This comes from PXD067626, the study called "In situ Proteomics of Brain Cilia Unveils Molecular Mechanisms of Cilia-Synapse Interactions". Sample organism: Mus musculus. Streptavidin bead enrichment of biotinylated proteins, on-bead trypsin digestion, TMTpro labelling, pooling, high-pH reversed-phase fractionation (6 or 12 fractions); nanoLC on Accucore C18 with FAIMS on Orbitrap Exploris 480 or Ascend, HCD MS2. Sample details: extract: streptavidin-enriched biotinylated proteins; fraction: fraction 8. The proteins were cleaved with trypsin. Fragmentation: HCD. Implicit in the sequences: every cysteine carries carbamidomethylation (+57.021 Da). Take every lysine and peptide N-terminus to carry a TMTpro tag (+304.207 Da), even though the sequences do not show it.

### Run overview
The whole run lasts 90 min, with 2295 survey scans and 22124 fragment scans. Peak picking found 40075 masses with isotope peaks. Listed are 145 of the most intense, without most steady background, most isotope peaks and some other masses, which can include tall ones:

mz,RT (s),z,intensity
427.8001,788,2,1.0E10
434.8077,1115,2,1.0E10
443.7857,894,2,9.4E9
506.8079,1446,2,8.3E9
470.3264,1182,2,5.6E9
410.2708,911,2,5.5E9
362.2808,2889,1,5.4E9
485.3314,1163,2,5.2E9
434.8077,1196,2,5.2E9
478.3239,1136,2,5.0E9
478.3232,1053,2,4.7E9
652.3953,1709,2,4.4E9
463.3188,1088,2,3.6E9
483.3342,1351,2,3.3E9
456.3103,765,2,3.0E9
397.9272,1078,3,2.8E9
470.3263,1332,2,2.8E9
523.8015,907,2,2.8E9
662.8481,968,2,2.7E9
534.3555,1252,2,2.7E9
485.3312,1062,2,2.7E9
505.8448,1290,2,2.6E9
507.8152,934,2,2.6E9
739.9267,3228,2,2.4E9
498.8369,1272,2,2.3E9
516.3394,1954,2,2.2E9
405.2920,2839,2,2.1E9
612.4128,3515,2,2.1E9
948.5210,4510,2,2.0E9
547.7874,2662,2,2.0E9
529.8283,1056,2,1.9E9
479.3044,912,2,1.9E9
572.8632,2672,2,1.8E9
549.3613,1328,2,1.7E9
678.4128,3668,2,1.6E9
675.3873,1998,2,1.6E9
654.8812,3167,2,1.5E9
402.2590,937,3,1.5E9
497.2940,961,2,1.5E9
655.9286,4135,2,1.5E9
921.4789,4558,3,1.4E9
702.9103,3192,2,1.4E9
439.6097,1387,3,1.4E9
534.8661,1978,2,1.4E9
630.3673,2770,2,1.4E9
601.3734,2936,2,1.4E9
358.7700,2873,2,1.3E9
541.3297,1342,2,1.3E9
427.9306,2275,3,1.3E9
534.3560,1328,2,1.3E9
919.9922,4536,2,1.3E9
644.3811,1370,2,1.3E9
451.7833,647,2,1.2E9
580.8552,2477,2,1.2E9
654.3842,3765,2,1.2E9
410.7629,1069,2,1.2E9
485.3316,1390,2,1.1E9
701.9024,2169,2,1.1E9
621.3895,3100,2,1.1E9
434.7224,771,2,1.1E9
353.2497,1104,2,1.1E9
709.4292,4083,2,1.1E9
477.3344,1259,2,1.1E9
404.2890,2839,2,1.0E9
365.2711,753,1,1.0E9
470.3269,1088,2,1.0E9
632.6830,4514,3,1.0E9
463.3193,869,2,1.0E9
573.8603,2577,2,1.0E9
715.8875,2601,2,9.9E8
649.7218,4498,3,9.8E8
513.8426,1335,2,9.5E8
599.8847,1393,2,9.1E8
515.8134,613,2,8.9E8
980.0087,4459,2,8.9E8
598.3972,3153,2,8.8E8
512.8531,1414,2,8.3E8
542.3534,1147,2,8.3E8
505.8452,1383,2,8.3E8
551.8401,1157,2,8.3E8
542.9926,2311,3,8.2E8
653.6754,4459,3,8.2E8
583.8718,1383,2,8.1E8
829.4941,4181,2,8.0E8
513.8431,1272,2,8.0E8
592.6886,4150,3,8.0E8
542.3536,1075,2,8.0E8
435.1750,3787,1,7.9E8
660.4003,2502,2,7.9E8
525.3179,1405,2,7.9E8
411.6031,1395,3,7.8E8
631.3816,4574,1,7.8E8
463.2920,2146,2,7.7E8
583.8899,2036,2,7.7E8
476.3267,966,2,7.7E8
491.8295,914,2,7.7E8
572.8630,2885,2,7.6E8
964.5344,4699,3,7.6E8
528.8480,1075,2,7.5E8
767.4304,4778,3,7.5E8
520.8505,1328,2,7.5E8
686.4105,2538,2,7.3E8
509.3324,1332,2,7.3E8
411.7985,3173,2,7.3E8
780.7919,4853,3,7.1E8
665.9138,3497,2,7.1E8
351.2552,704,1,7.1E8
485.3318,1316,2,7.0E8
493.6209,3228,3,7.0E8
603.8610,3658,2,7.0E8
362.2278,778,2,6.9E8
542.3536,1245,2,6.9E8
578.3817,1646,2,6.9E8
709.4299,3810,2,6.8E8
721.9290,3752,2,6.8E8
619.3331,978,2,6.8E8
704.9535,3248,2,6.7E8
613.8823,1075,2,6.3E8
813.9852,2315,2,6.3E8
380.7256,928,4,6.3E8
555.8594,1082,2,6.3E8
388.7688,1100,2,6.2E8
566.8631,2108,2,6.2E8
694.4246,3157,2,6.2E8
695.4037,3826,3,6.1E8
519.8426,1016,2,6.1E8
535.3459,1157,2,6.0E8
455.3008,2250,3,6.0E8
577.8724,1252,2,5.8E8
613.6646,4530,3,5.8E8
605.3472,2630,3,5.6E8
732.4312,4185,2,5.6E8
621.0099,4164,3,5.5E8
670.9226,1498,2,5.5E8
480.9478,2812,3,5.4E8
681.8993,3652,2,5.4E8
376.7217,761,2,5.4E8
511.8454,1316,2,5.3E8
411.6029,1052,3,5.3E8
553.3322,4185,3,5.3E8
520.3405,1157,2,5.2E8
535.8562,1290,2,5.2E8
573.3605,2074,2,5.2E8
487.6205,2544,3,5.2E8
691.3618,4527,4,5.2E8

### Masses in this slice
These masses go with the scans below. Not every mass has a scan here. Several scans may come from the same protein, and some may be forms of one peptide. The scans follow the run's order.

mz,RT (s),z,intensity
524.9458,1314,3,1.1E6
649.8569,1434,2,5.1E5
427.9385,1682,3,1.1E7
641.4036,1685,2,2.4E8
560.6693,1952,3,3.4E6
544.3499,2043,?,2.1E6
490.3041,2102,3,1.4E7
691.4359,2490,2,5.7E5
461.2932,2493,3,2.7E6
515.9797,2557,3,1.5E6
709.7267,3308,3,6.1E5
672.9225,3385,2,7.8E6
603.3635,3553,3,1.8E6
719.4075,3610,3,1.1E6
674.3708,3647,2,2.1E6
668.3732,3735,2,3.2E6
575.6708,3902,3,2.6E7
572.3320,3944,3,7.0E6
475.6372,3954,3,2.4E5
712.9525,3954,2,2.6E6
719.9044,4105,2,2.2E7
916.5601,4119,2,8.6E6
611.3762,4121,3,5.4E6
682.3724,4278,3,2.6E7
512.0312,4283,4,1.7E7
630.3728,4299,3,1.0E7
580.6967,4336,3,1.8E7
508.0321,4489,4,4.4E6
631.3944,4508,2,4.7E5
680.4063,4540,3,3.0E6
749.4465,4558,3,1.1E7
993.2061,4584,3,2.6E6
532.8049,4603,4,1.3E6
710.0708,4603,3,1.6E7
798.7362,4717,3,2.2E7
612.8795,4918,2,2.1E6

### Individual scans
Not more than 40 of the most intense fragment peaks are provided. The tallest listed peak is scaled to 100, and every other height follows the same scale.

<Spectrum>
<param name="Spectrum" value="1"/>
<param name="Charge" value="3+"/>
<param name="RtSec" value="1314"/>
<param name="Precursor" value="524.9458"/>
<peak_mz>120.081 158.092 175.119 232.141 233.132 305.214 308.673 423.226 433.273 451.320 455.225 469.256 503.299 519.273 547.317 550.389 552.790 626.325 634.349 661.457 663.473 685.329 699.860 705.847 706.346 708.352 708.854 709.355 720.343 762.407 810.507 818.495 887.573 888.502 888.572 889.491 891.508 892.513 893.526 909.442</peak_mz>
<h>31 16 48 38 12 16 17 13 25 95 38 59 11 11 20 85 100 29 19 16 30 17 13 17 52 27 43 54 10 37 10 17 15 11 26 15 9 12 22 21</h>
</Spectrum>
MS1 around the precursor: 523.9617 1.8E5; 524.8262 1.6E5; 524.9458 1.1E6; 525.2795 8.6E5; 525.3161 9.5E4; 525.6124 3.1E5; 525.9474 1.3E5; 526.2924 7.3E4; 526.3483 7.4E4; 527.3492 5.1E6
Annotated peaks:
- F immonium, 120.081
- y1-NH3, 158.092
- y1, 175.119
- whole tag, 305.214
- y3, 469.256
- prec-NH3^3, 519.273
- b7^2, 552.790
- b8^2, 626.325
- y5, 685.329
- b9^2, 699.860
- b5, 888.502
Call: RQNGQTDFFR - 0.90

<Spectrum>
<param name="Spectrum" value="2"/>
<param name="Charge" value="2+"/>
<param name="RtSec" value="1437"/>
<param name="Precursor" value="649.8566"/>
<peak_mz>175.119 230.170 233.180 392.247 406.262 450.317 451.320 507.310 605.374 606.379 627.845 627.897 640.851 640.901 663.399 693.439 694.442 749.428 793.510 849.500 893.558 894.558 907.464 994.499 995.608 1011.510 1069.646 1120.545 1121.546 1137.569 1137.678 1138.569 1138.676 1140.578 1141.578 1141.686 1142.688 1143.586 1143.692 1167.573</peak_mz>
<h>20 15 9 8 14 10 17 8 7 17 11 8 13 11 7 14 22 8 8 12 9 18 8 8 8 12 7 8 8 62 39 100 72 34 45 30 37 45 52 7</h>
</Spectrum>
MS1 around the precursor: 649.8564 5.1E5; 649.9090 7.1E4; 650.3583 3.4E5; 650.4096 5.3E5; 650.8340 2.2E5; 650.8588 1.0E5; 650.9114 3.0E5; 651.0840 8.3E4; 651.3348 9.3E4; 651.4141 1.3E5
Annotated peaks:
- y1, 175.119
- b1, 406.262
- b3, 606.379
- prec-H2O^2, 640.851
- b7, 1011.510
Call: TVTCTGSIR - 0.65

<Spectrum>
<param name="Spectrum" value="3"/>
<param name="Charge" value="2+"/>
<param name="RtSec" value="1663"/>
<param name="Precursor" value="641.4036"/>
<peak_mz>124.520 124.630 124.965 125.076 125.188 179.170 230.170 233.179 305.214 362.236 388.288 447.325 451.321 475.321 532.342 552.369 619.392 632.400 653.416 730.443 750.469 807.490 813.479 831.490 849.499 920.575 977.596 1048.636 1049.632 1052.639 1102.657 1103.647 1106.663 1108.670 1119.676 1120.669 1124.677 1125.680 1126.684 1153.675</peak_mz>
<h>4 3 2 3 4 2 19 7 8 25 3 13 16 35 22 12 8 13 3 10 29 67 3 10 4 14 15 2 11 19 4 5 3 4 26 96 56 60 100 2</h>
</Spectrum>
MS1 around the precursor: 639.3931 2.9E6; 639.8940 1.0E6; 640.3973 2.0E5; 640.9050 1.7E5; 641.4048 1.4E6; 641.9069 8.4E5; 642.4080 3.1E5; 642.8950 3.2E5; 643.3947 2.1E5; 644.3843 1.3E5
Annotated peaks:
- whole tag, 305.214
- b1, 362.236
- a2, 447.325
- y1, 451.321
- b2, 475.321
- b3, 532.342
- y2, 552.369
- prec-H2O^2, 632.400
- y3, 653.416
- b5, 730.443
- y4, 750.469
- y5, 807.490
- b6-H2O, 813.479
- b6, 831.490
- y6, 920.575
Call: GIGPTTK - 0.99

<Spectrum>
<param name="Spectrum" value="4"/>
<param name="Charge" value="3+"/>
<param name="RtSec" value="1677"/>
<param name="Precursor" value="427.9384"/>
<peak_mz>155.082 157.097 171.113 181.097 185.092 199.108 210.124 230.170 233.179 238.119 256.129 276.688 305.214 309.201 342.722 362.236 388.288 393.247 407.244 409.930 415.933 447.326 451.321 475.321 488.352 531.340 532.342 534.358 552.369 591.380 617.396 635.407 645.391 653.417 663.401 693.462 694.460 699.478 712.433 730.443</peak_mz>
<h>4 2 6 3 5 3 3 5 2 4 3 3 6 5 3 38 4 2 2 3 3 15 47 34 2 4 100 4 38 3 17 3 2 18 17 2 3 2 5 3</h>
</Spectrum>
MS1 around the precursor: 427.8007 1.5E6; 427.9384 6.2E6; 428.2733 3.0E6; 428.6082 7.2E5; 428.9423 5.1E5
The same neutral mass as scan 3, at another charge and at about the same time. The peaks in common include that scan's b1, b2, b3, b5, y1, y2 and y3.
Annotated peaks:
- int GP, 155.082
- int IG, 171.113
- int PT-H2O, 181.097
- int PT, 199.108
- int GPT-H2O, 238.119
- int GPT, 256.129
- y2^2, 276.688
- whole tag, 305.214
- b1, 362.236
- a2, 447.326
- y1, 451.321
- b2, 475.321
- b3, 532.342
- y2-H2O, 534.358
- y2, 552.369
- y3-H2O, 635.407
- y3, 653.417
- b5-H2O, 712.433
- b5, 730.443
Call: GIGPTTK - 0.99

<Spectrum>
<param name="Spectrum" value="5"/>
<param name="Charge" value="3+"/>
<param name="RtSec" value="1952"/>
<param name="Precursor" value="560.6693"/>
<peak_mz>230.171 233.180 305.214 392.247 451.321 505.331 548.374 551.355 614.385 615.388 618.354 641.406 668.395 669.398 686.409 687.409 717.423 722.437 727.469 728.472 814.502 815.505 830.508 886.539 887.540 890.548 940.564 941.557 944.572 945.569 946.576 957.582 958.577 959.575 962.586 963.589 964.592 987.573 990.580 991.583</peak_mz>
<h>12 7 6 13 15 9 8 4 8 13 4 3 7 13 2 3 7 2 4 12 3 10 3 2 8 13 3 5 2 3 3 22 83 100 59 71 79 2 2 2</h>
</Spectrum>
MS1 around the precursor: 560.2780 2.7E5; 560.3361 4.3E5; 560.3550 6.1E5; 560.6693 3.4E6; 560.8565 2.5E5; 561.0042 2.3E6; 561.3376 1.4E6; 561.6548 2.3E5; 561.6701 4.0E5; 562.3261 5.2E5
Annotated peaks:
- whole tag, 305.214
- y1, 451.321
- y2, 548.374
- b3, 618.354
- b4, 717.423
- y4, 722.437
- b5, 830.508
- b6-H2O, 940.564
- y6-H2O, 945.569
- y6-H2O M+1, 946.576
- y6, 963.589
- y6 M+1, 964.592
Call: QQGVLQSSPK - 0.98

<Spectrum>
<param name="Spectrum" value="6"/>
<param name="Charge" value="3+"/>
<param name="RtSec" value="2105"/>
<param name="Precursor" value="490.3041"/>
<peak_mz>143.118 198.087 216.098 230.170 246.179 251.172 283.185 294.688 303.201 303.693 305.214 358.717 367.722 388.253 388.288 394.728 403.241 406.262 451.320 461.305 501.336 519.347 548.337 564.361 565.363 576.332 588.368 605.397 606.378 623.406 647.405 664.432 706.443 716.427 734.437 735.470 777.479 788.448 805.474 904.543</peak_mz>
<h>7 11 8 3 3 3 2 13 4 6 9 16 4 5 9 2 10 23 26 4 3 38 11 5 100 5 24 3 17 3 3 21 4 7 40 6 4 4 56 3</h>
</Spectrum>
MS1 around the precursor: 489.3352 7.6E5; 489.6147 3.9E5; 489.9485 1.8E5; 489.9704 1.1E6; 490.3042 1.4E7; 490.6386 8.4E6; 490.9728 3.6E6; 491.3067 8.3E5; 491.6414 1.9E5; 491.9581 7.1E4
Annotated peaks:
- int SQ-H2O, 198.087
- int SQ, 216.098
- y2^2, 283.185
- whole tag, 305.214
- b1, 406.262
- y1, 451.320
- b2-H2O, 501.336
- b2, 519.347
- y2-NH3, 548.337
- y2, 565.363
- b3-H2O, 588.368
- b3, 606.378
- y3-NH3, 647.405
- y3, 664.432
- a4, 706.443
- b4-H2O, 716.427
- b4, 734.437
- y4, 735.470
- a5, 777.479
- b5-NH3, 788.448
- b5, 805.474
- b6, 904.543
Call: TISQAVNK - 0.99

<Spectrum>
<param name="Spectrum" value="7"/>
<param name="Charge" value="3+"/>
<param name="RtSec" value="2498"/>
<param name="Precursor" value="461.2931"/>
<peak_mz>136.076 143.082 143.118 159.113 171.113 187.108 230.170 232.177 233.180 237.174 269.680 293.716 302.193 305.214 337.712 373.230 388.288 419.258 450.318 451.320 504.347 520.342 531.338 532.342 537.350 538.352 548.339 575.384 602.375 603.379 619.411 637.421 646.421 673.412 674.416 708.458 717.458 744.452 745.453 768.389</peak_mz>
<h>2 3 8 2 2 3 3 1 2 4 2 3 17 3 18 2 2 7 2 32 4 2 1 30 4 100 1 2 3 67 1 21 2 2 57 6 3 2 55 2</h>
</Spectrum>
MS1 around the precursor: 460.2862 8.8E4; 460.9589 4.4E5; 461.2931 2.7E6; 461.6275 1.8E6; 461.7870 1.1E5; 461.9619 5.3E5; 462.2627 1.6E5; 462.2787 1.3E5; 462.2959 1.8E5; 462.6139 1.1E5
Annotated peaks:
- int AA, 143.082
- int GI-CO, 143.118
- int VS-CO, 159.113
- int GI, 171.113
- int VS, 187.108
- y2^2, 269.680
- whole tag, 305.214
- b2, 419.258
- y1, 451.320
- a3, 504.347
- y2-H2O, 520.342
- b3, 532.342
- y2, 538.352
- a4, 575.384
- b4, 603.379
- y3-H2O, 619.411
- y3, 637.421
- a5, 646.421
- b5, 674.416
- y4, 708.458
- a6, 717.458
- b6, 745.453
Call: GGIAAAVSK - 0.99

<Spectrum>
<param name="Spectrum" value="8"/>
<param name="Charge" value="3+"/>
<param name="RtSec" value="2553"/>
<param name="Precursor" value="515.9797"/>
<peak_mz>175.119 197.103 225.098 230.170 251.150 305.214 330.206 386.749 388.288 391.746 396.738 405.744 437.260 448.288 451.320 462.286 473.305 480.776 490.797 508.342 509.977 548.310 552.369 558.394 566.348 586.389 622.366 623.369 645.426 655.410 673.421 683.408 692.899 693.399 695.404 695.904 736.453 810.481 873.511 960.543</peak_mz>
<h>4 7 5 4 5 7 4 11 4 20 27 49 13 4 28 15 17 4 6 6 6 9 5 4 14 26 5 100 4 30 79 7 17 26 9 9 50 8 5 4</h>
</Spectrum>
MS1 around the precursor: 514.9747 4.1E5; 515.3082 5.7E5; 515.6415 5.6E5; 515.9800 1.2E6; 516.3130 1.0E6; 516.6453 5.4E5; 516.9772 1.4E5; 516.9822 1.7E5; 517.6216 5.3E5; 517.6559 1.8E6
Annotated peaks:
- int SH-CO, 197.103
- int SH, 225.098
- int HL, 251.150
- whole tag, 305.214
- b5-H2O^2, 396.738
- b5^2, 405.744
- y5^2, 437.260
- y1, 451.320
- b6^2, 462.286
- b2, 473.305
- y6^2, 480.776
- b7^2, 490.797
- prec-H2O^3, 509.977
- b8^2, 548.310
- a3, 558.394
- y2, 566.348
- b3, 586.389
- y3, 623.369
- a4, 645.426
- b4-H2O, 655.410
- b4, 673.421
- y4, 736.453
- b5, 810.481
- y5, 873.511
- y6, 960.543
Call: PALSHLGDK - 0.99

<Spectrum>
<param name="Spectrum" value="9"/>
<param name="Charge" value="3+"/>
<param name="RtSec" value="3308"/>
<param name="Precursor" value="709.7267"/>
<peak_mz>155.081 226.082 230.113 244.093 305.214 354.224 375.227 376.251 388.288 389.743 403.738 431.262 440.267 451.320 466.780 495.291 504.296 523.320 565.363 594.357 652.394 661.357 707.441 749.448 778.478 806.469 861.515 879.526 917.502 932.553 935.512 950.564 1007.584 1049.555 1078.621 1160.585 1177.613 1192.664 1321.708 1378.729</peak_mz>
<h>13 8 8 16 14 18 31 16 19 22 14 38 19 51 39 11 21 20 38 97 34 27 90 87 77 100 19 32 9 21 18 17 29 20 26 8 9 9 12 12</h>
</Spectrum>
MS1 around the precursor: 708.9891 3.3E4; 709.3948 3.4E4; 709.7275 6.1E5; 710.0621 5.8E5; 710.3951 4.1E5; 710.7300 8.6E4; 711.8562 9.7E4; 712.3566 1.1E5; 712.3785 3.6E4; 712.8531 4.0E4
Annotated peaks:
- int GP, 155.081
- int NE-H2O, 226.082
- int TAG, 230.113
- int NE, 244.093
- whole tag, 305.214
- y4^2, 375.227
- b1, 376.251
- y5^2, 403.738
- y1, 451.320
- b2, 523.320
- y2, 565.363
- b3, 594.357
- y3, 652.394
- b4, 707.441
- y4, 749.448
- b5, 778.478
- y5, 806.469
- b6-H2O, 861.515
- b6, 879.526
- y6-H2O, 917.502
- b7-H2O, 932.553
- y6, 935.512
- b7, 950.564
- b8, 1007.584
- y7, 1049.555
- b9, 1078.621
- y9-NH3, 1160.585
- y9, 1177.613
- b10, 1192.664
- b11, 1321.708
- b12, 1378.729
Call: AFAIATAGANEGPSNK - 0.99

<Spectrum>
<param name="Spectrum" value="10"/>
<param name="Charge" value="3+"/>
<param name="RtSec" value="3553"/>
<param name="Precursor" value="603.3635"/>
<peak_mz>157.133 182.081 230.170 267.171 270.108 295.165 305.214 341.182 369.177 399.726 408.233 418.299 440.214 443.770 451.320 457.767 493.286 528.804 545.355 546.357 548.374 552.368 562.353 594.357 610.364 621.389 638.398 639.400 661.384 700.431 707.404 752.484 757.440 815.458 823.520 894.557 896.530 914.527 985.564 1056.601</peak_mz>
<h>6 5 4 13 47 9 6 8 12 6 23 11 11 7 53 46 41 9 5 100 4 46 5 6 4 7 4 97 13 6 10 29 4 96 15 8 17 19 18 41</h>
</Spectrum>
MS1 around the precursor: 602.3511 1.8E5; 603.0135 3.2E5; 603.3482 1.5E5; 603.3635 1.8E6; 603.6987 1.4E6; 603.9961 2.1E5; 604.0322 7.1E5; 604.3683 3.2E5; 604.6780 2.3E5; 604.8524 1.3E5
Annotated peaks:
- int PGD, 270.108
- whole tag, 305.214
- int PGDV, 369.177
- b1, 418.299
- int PGDVA, 440.214
- y1, 451.320
- b2, 546.357
- y2, 552.368
- y3-H2O, 621.389
- y3, 639.400
- b4, 700.431
- y4, 752.484
- b5, 815.458
- y5, 823.520
- y6, 894.557
- b6, 914.527
- b7, 985.564
- b8, 1056.601
Call: LQPGDVAAISTK - 0.99

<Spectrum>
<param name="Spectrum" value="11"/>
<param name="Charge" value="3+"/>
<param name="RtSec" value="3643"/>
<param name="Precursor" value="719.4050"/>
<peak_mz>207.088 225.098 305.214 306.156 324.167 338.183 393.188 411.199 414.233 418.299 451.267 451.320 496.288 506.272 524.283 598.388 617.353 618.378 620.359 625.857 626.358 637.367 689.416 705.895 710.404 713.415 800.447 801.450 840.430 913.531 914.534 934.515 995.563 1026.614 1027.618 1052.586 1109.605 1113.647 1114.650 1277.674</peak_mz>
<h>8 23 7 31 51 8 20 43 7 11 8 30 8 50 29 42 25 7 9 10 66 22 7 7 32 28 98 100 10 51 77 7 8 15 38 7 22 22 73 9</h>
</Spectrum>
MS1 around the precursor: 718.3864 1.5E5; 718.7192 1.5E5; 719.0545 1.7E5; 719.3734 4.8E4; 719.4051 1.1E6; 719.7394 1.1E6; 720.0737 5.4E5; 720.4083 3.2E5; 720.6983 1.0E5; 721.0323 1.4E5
Annotated peaks:
- whole tag, 305.214
- b1, 418.299
- b3, 618.378
- b4, 689.416
- b7, 934.515
- y9, 995.563
- y10, 1052.586
- y11, 1109.605
Call: LEAASSALGGPTLTHAVTR - 0.90

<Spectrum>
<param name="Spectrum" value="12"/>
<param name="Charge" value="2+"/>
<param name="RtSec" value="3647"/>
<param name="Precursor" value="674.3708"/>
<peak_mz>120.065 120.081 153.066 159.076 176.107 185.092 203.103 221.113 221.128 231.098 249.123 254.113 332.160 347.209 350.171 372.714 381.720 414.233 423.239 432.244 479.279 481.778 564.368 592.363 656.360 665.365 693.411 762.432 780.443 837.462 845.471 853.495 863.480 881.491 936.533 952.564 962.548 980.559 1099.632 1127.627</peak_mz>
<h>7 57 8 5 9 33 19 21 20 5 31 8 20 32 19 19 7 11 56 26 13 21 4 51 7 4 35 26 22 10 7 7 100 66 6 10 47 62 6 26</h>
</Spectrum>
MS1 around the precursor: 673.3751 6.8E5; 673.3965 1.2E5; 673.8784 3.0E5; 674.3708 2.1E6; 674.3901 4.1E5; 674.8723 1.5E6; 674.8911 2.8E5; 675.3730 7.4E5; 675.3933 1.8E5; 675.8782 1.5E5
Annotated peaks:
- y1, 120.065
- F immonium, 120.081
- y2-H2O, 203.103
- y2, 221.113
- int FT-CO, 221.128
- int FT, 249.123
- y3-H2O, 350.171
- b2, 479.279
- a3, 564.368
- b3, 592.363
- prec-H2O^2, 665.365
- b4, 693.411
- b5-H2O, 762.432
- b5, 780.443
- a6, 853.495
- b6-H2O, 863.480
- b6, 881.491
- a7, 952.564
- b7-H2O, 962.548
- b7, 980.559
- a8, 1099.632
- b8, 1127.627
Call: SSLTSTVFTT - 0.99

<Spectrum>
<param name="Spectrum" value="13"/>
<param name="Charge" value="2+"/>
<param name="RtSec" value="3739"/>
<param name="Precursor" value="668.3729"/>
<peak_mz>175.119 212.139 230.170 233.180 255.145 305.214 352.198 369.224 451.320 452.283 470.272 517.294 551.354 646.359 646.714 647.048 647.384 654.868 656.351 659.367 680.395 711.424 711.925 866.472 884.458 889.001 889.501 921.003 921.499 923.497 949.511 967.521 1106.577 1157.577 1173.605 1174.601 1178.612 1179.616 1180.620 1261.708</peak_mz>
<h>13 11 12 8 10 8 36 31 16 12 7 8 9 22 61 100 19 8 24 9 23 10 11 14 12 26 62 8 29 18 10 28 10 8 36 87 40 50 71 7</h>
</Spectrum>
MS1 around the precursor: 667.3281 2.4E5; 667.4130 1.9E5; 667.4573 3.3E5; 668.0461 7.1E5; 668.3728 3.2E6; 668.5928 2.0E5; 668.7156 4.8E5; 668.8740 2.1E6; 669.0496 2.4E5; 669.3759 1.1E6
Annotated peaks:
- y1, 175.119
- y2-NH3, 255.145
- whole tag, 305.214
- y3-NH3, 352.198
- y3, 369.224
- b1, 452.283
- y4, 470.272
- b2, 551.354
- y5, 656.351
- prec-H2O^2, 659.367
- b3, 680.395
- b4, 866.472
- y7, 884.458
- b5-H2O, 949.511
- b5, 967.521
Call: FVEWTPPR - 0.99

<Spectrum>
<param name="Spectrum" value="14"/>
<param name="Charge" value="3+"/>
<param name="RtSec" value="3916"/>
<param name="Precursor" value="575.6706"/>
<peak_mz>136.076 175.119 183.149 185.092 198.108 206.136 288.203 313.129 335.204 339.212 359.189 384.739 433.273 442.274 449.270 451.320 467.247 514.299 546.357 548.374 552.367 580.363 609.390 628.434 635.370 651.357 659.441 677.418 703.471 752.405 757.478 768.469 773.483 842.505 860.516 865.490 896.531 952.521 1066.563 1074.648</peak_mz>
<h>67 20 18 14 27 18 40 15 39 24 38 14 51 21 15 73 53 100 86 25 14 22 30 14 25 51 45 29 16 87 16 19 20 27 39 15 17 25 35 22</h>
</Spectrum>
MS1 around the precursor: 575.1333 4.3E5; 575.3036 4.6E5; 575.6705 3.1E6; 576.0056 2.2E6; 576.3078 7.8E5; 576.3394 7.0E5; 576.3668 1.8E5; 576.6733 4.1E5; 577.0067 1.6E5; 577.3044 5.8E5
Annotated peaks:
- y1, 175.119
- y2, 288.203
- b1, 433.273
- y4, 514.299
- b2, 546.357
- y5, 651.357
- b3, 659.441
- y6, 752.405
- b4, 773.483
- b5-H2O, 842.505
- b5, 860.516
- y7, 865.490
- y8, 952.521
- y9, 1066.563
- b7, 1074.648
Call: QLLNSITHPEIR - 0.99

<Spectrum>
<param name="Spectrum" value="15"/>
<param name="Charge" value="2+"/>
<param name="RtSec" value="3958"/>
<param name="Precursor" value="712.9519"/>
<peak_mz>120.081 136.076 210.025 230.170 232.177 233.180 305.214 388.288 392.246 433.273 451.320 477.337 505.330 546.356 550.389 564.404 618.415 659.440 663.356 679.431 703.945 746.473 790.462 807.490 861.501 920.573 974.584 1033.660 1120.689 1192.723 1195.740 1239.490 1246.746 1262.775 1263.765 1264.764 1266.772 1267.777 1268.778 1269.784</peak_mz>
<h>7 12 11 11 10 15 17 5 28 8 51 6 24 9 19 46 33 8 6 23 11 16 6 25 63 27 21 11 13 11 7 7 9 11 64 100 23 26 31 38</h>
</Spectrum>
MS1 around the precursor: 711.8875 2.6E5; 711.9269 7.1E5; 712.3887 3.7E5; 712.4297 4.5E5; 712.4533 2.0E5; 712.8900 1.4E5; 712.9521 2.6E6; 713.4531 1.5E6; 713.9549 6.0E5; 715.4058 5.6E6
Annotated peaks:
- whole tag, 305.214
- b1, 392.246
- y1, 451.320
- a2, 477.337
- b2, 505.330
- y2, 564.404
- b3, 618.415
- y3, 679.431
- prec-H2O^2, 703.945
- b4, 746.473
- y4-NH3, 790.462
- y4, 807.490
- b5, 861.501
- y5, 920.573
- b6, 974.584
- y6, 1033.660
Call: SIIQDLK - 0.95

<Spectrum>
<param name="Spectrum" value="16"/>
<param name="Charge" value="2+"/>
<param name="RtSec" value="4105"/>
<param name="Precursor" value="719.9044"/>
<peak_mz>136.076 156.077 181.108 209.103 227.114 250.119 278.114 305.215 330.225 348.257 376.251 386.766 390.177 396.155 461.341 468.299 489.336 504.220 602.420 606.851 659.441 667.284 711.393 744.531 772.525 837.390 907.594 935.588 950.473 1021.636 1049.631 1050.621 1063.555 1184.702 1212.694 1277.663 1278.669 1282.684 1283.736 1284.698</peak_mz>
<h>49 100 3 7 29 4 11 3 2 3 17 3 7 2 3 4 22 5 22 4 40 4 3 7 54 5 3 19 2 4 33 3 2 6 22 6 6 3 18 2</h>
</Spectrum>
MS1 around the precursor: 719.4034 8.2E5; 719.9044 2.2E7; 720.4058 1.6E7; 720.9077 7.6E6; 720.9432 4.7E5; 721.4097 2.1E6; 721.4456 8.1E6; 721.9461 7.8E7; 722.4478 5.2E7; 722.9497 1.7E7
Annotated peaks:
- Y immonium, 136.076
- y1, 156.077
- y2-H2O, 209.103
- y2, 227.114
- int YN-CO, 250.119
- int YN, 278.114
- whole tag, 305.215
- a1, 348.257
- b1, 376.251
- y3, 390.177
- a2, 461.341
- b2, 489.336
- y4, 504.220
- b3, 602.420
- b4, 659.441
- y5, 667.284
- prec-NH3^2, 711.393
- a5, 744.531
- b5, 772.525
- y7, 837.390
- a6, 907.594
- b6, 935.588
- y8, 950.473
- a7, 1021.636
- b7, 1049.631
- y9, 1063.555
- a8, 1184.702
- b8, 1212.694
- b9, 1283.736
Call: AIIGLYNYAH - 0.99

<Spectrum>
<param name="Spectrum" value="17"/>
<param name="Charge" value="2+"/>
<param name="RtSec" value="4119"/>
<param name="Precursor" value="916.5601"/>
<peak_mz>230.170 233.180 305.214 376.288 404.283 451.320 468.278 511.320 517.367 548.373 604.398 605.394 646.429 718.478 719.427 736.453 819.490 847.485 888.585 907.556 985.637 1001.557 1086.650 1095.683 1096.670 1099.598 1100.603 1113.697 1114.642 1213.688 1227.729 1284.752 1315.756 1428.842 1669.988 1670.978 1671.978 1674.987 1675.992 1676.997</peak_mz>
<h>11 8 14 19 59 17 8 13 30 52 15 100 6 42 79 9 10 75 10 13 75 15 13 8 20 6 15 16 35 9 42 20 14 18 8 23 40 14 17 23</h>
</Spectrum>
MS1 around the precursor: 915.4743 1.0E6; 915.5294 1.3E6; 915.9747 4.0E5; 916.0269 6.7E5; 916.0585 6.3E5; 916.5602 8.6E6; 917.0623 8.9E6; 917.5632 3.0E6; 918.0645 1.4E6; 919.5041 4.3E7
Annotated peaks:
- whole tag, 305.214
- a1, 376.288
- b1, 404.283
- y1, 451.320
- b2, 517.367
- y2, 548.373
- b3, 604.398
- y3, 605.394
- y4, 718.478
- b4, 719.427
- a5, 819.490
- b5, 847.485
- y6, 888.585
- prec-H2O^2, 907.556
- y7, 985.637
- b7, 1001.557
- a8, 1086.650
- y8-NH3, 1096.670
- y8, 1113.697
- b8, 1114.642
- b9, 1227.729
- b10, 1284.752
- y10, 1315.756
- y11, 1428.842
Call: VLSDQPGLLGPK - 0.99

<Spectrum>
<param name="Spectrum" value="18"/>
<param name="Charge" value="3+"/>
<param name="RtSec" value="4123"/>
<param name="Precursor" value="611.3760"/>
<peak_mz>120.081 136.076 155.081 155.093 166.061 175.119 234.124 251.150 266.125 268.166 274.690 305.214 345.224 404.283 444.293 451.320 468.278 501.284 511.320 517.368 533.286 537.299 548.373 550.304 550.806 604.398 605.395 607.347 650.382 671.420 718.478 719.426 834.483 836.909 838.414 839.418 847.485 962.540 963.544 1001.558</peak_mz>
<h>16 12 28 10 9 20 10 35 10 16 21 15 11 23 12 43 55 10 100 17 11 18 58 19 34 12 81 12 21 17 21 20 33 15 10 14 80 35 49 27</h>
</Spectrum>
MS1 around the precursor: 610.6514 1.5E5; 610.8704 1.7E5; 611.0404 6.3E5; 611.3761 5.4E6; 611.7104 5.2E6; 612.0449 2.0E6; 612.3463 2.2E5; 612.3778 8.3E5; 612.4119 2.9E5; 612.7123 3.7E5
Same neutral mass as scan 17, in a different charge state and at about the same time. Recurring here: that scan's b3, b4, b5, b7, y1, y2, y3 and y4.
Annotated peaks:
- int PGL, 268.166
- y2^2, 274.690
- whole tag, 305.214
- b1, 404.283
- y1, 451.320
- b2, 517.368
- y2, 548.373
- b3, 604.398
- y3, 605.395
- y4, 718.478
- b4, 719.426
- b5, 847.485
- b7, 1001.558
Call: VLSDQPGLLGPK - 0.99

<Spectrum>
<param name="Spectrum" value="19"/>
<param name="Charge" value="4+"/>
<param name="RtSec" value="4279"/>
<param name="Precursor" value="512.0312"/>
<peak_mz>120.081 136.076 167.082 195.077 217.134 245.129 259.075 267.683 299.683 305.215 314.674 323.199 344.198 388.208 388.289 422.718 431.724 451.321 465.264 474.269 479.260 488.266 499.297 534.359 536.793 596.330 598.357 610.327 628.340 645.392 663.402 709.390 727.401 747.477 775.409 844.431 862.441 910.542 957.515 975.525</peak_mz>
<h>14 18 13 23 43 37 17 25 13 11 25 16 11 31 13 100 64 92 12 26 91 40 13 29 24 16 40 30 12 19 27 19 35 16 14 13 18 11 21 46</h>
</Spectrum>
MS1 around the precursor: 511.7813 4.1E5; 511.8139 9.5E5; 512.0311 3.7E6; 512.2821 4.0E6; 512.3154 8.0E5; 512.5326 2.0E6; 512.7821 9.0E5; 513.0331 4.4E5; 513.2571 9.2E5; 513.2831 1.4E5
Annotated peaks:
- F immonium, 120.081
- int PF-CO, 217.134
- int PF, 245.129
- y2-CH4SO^2, 267.683
- y2^2, 299.683
- whole tag, 305.215
- b3^2, 314.674
- int PFV, 344.198
- b4^2, 388.208
- b5-H2O^2, 422.718
- b5^2, 431.724
- y1, 451.321
- b6-H2O^2, 479.260
- b6^2, 488.266
- b2, 499.297
- y2-CH4SO, 534.359
- b7^2, 536.793
- y2, 598.357
- b8^2, 610.327
- b3, 628.340
- y3-CH4SO, 663.402
- y9^2, 709.390
- y3, 727.401
- b4, 775.409
- b5-H2O, 844.431
- b5, 862.441
- b6-H2O, 957.515
- b6, 975.525
Call: GHEFSIPFVEM(+15.99)K - 0.99

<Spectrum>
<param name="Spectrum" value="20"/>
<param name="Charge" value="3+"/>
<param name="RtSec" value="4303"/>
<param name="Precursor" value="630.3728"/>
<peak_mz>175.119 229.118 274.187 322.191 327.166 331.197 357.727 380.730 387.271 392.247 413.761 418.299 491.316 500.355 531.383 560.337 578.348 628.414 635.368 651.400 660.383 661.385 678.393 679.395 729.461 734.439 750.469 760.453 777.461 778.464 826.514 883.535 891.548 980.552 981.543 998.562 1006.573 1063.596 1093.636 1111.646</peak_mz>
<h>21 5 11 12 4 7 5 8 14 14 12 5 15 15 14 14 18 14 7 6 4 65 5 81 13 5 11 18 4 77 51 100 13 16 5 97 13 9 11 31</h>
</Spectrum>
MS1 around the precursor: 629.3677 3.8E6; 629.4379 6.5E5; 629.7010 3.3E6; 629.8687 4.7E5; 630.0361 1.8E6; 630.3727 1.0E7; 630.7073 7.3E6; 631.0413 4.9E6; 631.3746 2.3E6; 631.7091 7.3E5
Annotated peaks:
- y1, 175.119
- int ID, 229.118
- y2, 274.187
- int PTQ, 327.166
- y3, 387.271
- b1, 392.247
- y7^2, 413.761
- b2, 491.316
- y4, 500.355
- b3-H2O, 560.337
- b3, 578.348
- y5, 628.414
- a4, 651.400
- b4-H2O, 661.385
- b4, 679.395
- y6, 729.461
- a5, 750.469
- b5-H2O, 760.453
- b5, 778.464
- y7, 826.514
- y8, 883.535
- b6, 891.548
- y9-H2O, 980.552
- y9-NH3, 981.543
- y9, 998.562
- b7, 1006.573
- b8, 1063.596
- y10-H2O, 1093.636
- y10, 1111.646
Call: SVSTVIDGPTQILVR - 0.99

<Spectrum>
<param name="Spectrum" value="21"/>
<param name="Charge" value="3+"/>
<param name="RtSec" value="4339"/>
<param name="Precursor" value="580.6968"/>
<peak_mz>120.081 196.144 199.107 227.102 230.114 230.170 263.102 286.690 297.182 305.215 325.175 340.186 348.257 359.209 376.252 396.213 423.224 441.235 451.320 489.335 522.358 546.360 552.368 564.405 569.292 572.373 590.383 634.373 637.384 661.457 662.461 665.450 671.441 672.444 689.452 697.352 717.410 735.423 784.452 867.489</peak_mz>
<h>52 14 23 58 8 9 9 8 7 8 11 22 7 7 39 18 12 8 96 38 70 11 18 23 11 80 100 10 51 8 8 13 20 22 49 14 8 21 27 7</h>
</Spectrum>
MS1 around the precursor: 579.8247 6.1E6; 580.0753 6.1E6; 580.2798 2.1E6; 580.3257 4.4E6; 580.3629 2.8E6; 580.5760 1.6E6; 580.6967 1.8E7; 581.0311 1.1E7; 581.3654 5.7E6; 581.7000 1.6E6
Annotated peaks:
- whole tag, 305.215
- y1, 451.320
- y2, 564.405
- b3, 634.373
- b4-H2O, 717.410
- b4, 735.423
Call: TEVTITNLIK - 0.90

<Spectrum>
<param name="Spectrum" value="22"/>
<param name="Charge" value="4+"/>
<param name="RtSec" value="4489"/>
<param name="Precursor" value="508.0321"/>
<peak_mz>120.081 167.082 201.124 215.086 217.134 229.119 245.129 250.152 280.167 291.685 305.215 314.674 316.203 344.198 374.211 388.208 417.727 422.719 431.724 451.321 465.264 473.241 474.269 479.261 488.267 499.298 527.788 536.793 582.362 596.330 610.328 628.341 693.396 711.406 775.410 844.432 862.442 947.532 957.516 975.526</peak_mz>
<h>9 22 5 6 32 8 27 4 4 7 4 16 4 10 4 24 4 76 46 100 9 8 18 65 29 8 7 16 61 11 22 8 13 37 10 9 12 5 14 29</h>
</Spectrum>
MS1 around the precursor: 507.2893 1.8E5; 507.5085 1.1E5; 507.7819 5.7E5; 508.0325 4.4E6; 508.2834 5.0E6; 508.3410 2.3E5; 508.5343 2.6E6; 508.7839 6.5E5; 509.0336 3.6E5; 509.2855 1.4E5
Compared with scan 19, the neutral mass is about 16.00 Da lighter. Shared peaks include scan 19's b4^2, b5, b5^2, b6, b6^2, b7^2, b8^2 and y1. Moved by the same mass, divided by the ion's charge: scan 19's y2 to 582.362, y2^2 to 291.685, y3 to 711.406.
Annotated peaks:
- F immonium, 120.081
- int SI, 201.124
- int PF-CO, 217.134
- int VE, 229.119
- int PF, 245.129
- b2^2, 250.152
- y2^2, 291.685
- whole tag, 305.215
- b3^2, 314.674
- int PFV, 344.198
- b4^2, 388.208
- y11^4, 417.727
- b5-H2O^2, 422.719
- b5^2, 431.724
- y1, 451.321
- int PFVE, 473.241
- b6-H2O^2, 479.261
- b6^2, 488.267
- b2, 499.298
- b7-H2O^2, 527.788
- b7^2, 536.793
- y2, 582.362
- b8^2, 610.328
- b3, 628.341
- y3-H2O, 693.396
- y3, 711.406
- b4, 775.410
- b5-H2O, 844.432
- b5, 862.442
- a6, 947.532
- b6-H2O, 957.516
- b6, 975.526
Call: GHEFSIPFVEMK - 0.99

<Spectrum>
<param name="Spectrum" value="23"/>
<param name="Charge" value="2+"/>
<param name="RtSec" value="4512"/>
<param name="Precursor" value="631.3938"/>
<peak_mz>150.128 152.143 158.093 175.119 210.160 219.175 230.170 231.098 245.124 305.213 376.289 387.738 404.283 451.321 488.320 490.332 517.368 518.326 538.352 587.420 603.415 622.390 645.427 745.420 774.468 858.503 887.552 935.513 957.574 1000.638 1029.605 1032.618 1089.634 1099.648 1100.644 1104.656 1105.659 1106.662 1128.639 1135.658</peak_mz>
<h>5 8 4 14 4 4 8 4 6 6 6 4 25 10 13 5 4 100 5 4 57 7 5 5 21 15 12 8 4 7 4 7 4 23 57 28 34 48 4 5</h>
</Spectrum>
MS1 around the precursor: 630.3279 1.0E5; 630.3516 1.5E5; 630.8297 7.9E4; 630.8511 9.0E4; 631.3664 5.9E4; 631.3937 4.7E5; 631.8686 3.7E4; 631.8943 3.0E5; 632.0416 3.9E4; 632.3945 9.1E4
Annotated peaks:
- y1-NH3, 158.093
- y1, 175.119
- y2-NH3, 245.124
- whole tag, 305.213
- a1, 376.289
- b1, 404.283
- y4, 488.320
- b2, 517.368
- prec-H2O^2, 622.390
- b3, 645.427
- y6, 745.420
- b4, 774.468
- y7, 858.503
- b5, 887.552
- b6, 1000.638
Call: VLQELLSR - 0.99

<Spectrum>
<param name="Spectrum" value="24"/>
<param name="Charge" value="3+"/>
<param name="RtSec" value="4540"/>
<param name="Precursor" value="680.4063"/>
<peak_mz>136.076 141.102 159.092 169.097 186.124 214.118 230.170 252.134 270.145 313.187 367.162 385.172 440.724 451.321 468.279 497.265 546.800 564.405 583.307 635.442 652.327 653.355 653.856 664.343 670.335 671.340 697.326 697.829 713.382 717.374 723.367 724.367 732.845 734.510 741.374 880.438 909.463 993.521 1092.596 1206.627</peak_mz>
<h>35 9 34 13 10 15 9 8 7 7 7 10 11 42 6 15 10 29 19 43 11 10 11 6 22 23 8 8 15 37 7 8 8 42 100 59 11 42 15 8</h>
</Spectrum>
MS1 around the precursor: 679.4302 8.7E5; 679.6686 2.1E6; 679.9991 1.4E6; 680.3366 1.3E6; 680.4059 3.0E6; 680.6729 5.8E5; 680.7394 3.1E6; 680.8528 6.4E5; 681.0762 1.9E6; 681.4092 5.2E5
Annotated peaks:
- Y immonium, 136.076
- int VN-CO, 186.124
- int VN, 214.118
- int VNV, 313.187
- y1, 451.321
- y2, 564.405
- y3, 635.442
- b4, 717.374
- y4, 734.510
- b5, 880.438
- b6, 993.521
- b7, 1092.596
- b8, 1206.627
Call: PGEEYIVNVVALK - 0.99

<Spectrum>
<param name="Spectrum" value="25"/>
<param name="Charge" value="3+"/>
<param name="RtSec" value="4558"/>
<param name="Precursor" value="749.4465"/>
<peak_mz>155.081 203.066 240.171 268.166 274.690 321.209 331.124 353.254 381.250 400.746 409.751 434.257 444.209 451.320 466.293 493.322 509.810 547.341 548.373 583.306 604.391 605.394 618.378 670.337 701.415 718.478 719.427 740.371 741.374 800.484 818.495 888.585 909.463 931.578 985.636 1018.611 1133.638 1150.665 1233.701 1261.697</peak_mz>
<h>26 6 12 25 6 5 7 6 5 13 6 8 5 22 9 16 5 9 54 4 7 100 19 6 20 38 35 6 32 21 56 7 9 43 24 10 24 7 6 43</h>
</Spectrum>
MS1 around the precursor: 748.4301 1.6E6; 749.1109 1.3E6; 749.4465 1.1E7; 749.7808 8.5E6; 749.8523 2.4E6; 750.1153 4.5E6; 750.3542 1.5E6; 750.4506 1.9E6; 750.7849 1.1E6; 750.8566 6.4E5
Relative to scan 18, the neutral mass is about 414.21 Da heavier. Shared peaks include scan 18's y1, y2, y2^2, y3 and y4. Shifted by that mass: scan 18's b1 to 818.495 (b5 here), b2 to 931.578 (b6 here), b3 to 1018.611 (b7 here), b4 to 1133.638 (b8 here), b5 to 1261.697 (b9 here).
Annotated peaks:
- int PG, 155.081
- int SD, 203.066
- int PGL, 268.166
- y2^2, 274.690
- int SDQ, 331.124
- int PGLL, 381.250
- b1, 434.257
- int LSDQ, 444.209
- y1, 451.320
- y7^2, 493.322
- b2, 547.341
- y2, 548.373
- y3, 605.394
- b3, 618.378
- b4-H2O, 701.415
- y4, 718.478
- b4, 719.427
- b5-H2O, 800.484
- b5, 818.495
- y6, 888.585
- b6, 931.578
- y7, 985.636
- b7, 1018.611
- b8, 1133.638
- a9, 1233.701
- b9, 1261.697
Call: ELATVLSDQPGLLGPK - 0.99

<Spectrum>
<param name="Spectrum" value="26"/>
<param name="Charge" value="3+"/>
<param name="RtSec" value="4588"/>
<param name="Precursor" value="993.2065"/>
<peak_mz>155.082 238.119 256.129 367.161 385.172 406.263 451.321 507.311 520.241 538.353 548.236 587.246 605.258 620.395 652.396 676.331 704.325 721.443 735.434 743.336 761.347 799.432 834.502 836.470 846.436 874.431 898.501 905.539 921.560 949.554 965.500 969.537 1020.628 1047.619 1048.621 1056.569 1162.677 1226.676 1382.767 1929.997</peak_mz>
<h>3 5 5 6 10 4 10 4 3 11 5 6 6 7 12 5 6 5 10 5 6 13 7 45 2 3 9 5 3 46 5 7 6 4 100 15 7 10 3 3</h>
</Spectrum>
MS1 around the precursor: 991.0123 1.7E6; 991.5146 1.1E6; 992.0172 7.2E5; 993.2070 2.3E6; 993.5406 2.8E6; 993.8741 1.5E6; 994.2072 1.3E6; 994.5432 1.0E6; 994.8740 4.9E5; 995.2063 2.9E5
Annotated peaks:
- int PG, 155.082
- int PGT-H2O, 238.119
- int PGT, 256.129
- int PGTE, 385.172
- b1, 406.263
- y1, 451.321
- b2, 507.311
- y2, 538.353
- int PGTEY, 548.236
- int PGTEYG, 605.258
- b3, 620.395
- y3, 652.396
- b4, 721.443
- y4-CH4SO, 735.434
- y4, 799.432
- y5-CH4SO, 834.502
- b5, 836.470
- y5, 898.501
- y6-CH4SO, 905.539
- a6, 921.560
- b6, 949.554
- y16^2, 965.500
- y6, 969.537
- a7, 1020.628
- b7, 1048.621
- y7, 1056.569
- y9-CH4SO, 1162.677
- y9, 1226.676
- y11, 1382.767
- y16, 1929.997
Call: TTLTDLVPGTEYGVGISAVM(+15.99)NSK - 0.99

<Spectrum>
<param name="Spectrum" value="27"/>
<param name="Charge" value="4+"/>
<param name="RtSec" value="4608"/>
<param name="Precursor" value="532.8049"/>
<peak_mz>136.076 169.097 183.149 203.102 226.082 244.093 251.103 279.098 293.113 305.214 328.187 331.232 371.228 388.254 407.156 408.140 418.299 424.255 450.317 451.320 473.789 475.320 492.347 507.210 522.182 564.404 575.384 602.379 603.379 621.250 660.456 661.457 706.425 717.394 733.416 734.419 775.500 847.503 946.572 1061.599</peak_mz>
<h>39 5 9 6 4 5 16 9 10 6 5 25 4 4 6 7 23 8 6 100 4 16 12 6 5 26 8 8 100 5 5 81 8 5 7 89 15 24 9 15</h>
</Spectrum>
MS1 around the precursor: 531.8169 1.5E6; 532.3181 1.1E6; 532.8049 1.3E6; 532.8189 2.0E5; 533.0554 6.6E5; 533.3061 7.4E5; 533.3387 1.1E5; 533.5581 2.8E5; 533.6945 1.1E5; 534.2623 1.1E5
Annotated peaks:
- Y immonium, 136.076
- int EN-H2O, 226.082
- int EN, 244.093
- int DY-CO, 251.103
- int DY, 279.098
- int YE, 293.113
- whole tag, 305.214
- int IVD, 328.187
- y3^2, 331.232
- y4^2, 388.254
- int YEN, 407.156
- int DYE, 408.140
- b1, 418.299
- y1, 451.320
- b2, 475.320
- int VDYE, 507.210
- int DYEN, 522.182
- y2, 564.404
- a3, 575.384
- b3, 603.379
- y3, 661.457
- a4, 706.425
- b4-NH3, 717.394
- b4, 734.419
- y4, 775.500
- b5, 847.503
- b6, 946.572
- b7, 1061.599
Call: LGQMIVDYENPLK - 0.99

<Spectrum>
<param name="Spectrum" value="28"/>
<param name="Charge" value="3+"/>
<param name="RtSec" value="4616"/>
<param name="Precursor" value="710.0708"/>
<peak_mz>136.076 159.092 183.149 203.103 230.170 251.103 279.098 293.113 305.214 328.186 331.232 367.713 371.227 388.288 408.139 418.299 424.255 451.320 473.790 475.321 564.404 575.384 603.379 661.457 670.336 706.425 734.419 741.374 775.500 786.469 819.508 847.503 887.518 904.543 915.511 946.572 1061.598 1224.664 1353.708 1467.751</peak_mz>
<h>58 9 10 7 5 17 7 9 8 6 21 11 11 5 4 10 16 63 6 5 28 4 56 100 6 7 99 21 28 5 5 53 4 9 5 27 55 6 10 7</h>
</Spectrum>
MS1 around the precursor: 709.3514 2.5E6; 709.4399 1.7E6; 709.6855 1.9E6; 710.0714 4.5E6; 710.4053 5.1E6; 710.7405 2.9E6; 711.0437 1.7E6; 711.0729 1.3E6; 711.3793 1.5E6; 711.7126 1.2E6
Same neutral mass as scan 27, at another charge and at about the same time. Recurring here: scan 27's b5, b6, b7, y1, y2, y3, y3^2 and y4.
Annotated peaks:
- Y immonium, 136.076
- int DY-CO, 251.103
- int DY, 279.098
- int YE, 293.113
- whole tag, 305.214
- int IVD, 328.186
- y3^2, 331.232
- int DYE, 408.139
- b1, 418.299
- y1, 451.320
- b2, 475.321
- y2, 564.404
- a3, 575.384
- b3, 603.379
- y3, 661.457
- a4, 706.425
- b4, 734.419
- y4, 775.500
- a5, 819.508
- b5, 847.503
- y5-NH3, 887.518
- y5, 904.543
- b6, 946.572
- b7, 1061.598
- b8, 1224.664
- b9, 1353.708
- b10, 1467.751
Call: LGQMIVDYENPLK - 0.99

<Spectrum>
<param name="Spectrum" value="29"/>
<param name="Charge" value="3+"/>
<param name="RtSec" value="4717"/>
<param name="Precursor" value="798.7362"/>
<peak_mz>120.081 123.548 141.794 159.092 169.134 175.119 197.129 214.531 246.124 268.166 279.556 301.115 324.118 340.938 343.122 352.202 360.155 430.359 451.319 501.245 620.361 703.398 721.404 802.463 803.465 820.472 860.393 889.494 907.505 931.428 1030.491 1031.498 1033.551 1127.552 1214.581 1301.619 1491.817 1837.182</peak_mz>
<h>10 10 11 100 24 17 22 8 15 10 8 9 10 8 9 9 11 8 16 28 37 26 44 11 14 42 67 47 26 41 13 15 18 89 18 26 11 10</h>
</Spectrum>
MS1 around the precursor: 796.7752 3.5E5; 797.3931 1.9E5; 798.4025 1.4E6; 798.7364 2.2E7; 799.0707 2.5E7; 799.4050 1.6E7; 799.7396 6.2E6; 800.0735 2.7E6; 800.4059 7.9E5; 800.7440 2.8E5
Annotated peaks:
- F immonium, 120.081
- W immonium, 159.092
- int PV-CO, 169.134
- y1, 175.119
- int PV, 197.129
- int PVA, 268.166
- int PFD, 360.155
- y3, 501.245
- b3, 620.361
- b4-H2O, 703.398
- b4, 721.404
- b5-H2O, 802.463
- b5, 820.472
- y6, 860.393
- b6-H2O, 889.494
- b6, 907.505
- y7, 931.428
- y8, 1030.491
- y8 M+1, 1031.498
- y9, 1127.552
- y10, 1214.581
- y11, 1301.619
Call: DSLTVSWSSPVAPFDYYR - 0.99

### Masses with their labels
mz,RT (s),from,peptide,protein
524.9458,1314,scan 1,RQNGQTDFFR,Tnr
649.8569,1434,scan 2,TVTCTGSIR (uncertain),"Plppr4, if the peptide is right"
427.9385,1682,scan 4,GIGPTTK,Tnr
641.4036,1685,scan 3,GIGPTTK,Tnr
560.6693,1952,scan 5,QQGVLQSSPK,Plppr4
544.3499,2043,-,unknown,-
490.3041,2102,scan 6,TISQAVNK,Nckap1
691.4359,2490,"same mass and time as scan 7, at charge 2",GGIAAAVSK,Slc25a4
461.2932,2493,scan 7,GGIAAAVSK,Slc25a4
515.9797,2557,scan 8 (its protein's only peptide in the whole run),PALSHLGDK,Rictor (rests on one peptide)
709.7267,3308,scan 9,AFAIATAGANEGPSNK,Rasgrf1
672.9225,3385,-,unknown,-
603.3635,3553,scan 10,LQPGDVAAISTK,Skic2
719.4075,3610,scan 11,LEAASSALGGPTLTHAVTR,Usp24
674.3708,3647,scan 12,SSLTSTVFTT,Tnr
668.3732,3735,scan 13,FVEWTPPR,Tnr
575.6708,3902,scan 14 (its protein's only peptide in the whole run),QLLNSITHPEIR,Dcakd (rests on one peptide)
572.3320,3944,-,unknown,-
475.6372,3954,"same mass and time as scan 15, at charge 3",SIIQDLK,Usp24 (or a close relative)
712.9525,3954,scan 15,SIIQDLK,Usp24 (or a close relative)
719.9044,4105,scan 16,AIIGLYNYAH,Nckap1
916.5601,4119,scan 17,VLSDQPGLLGPK,Nckap1
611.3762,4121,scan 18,VLSDQPGLLGPK,Nckap1
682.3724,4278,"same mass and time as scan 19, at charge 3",GHEFSIPFVEM(+15.99)K,Tnr
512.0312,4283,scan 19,GHEFSIPFVEM(+15.99)K,Tnr
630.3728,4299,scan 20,SVSTVIDGPTQILVR,Tnr
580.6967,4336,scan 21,TEVTITNLIK,Rasgrf1
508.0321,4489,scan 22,GHEFSIPFVEMK,Tnr
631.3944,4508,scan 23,VLQELLSR,Tnr
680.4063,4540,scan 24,PGEEYIVNVVALK,Tnr
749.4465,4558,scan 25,ELATVLSDQPGLLGPK,Nckap1
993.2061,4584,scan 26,TTLTDLVPGTEYGVGISAVM(+15.99)NSK,Tnr
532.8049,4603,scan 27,LGQMIVDYENPLK,Nckap1
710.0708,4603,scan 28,LGQMIVDYENPLK,Nckap1
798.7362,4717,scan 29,DSLTVSWSSPVAPFDYYR,Tnr
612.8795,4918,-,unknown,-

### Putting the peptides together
- Scans 1, 3, 4, 12, 13, 19, 20, 22, 23, 24, 26 and 29: 10 peptides of Tenascin-R (Tnr, Q8BYI9). These scans cover residues 133-140, 476-488, 499-513, 521-528, 644-673, 878-895, 1118-1127, 1183-1192 and 1328-1339 of its 1358 residues.
- Scans 6, 16, 17, 18, 25, 27 and 28: 5 peptides of Nck-associated protein 1 (Nckap1, P28660). These scans cover residues 155-164, 178-190, 352-367 and 636-643 of its 1128 residues.
- Scans 9 and 21: 2 peptides of Ras-specific guanine nucleotide-releasing factor 1 (Rasgrf1, P27671). These scans cover residues 177-186 and 894-909 of its 1262 residues.
- Scans 11 and 15: 2 peptides of Ubiquitin carboxyl-terminal hydrolase 24 (Usp24, B1AY13). These scans cover residues 654-660 and 874-892 of its 2617 residues. 1 of the peptides could also come from a close relative.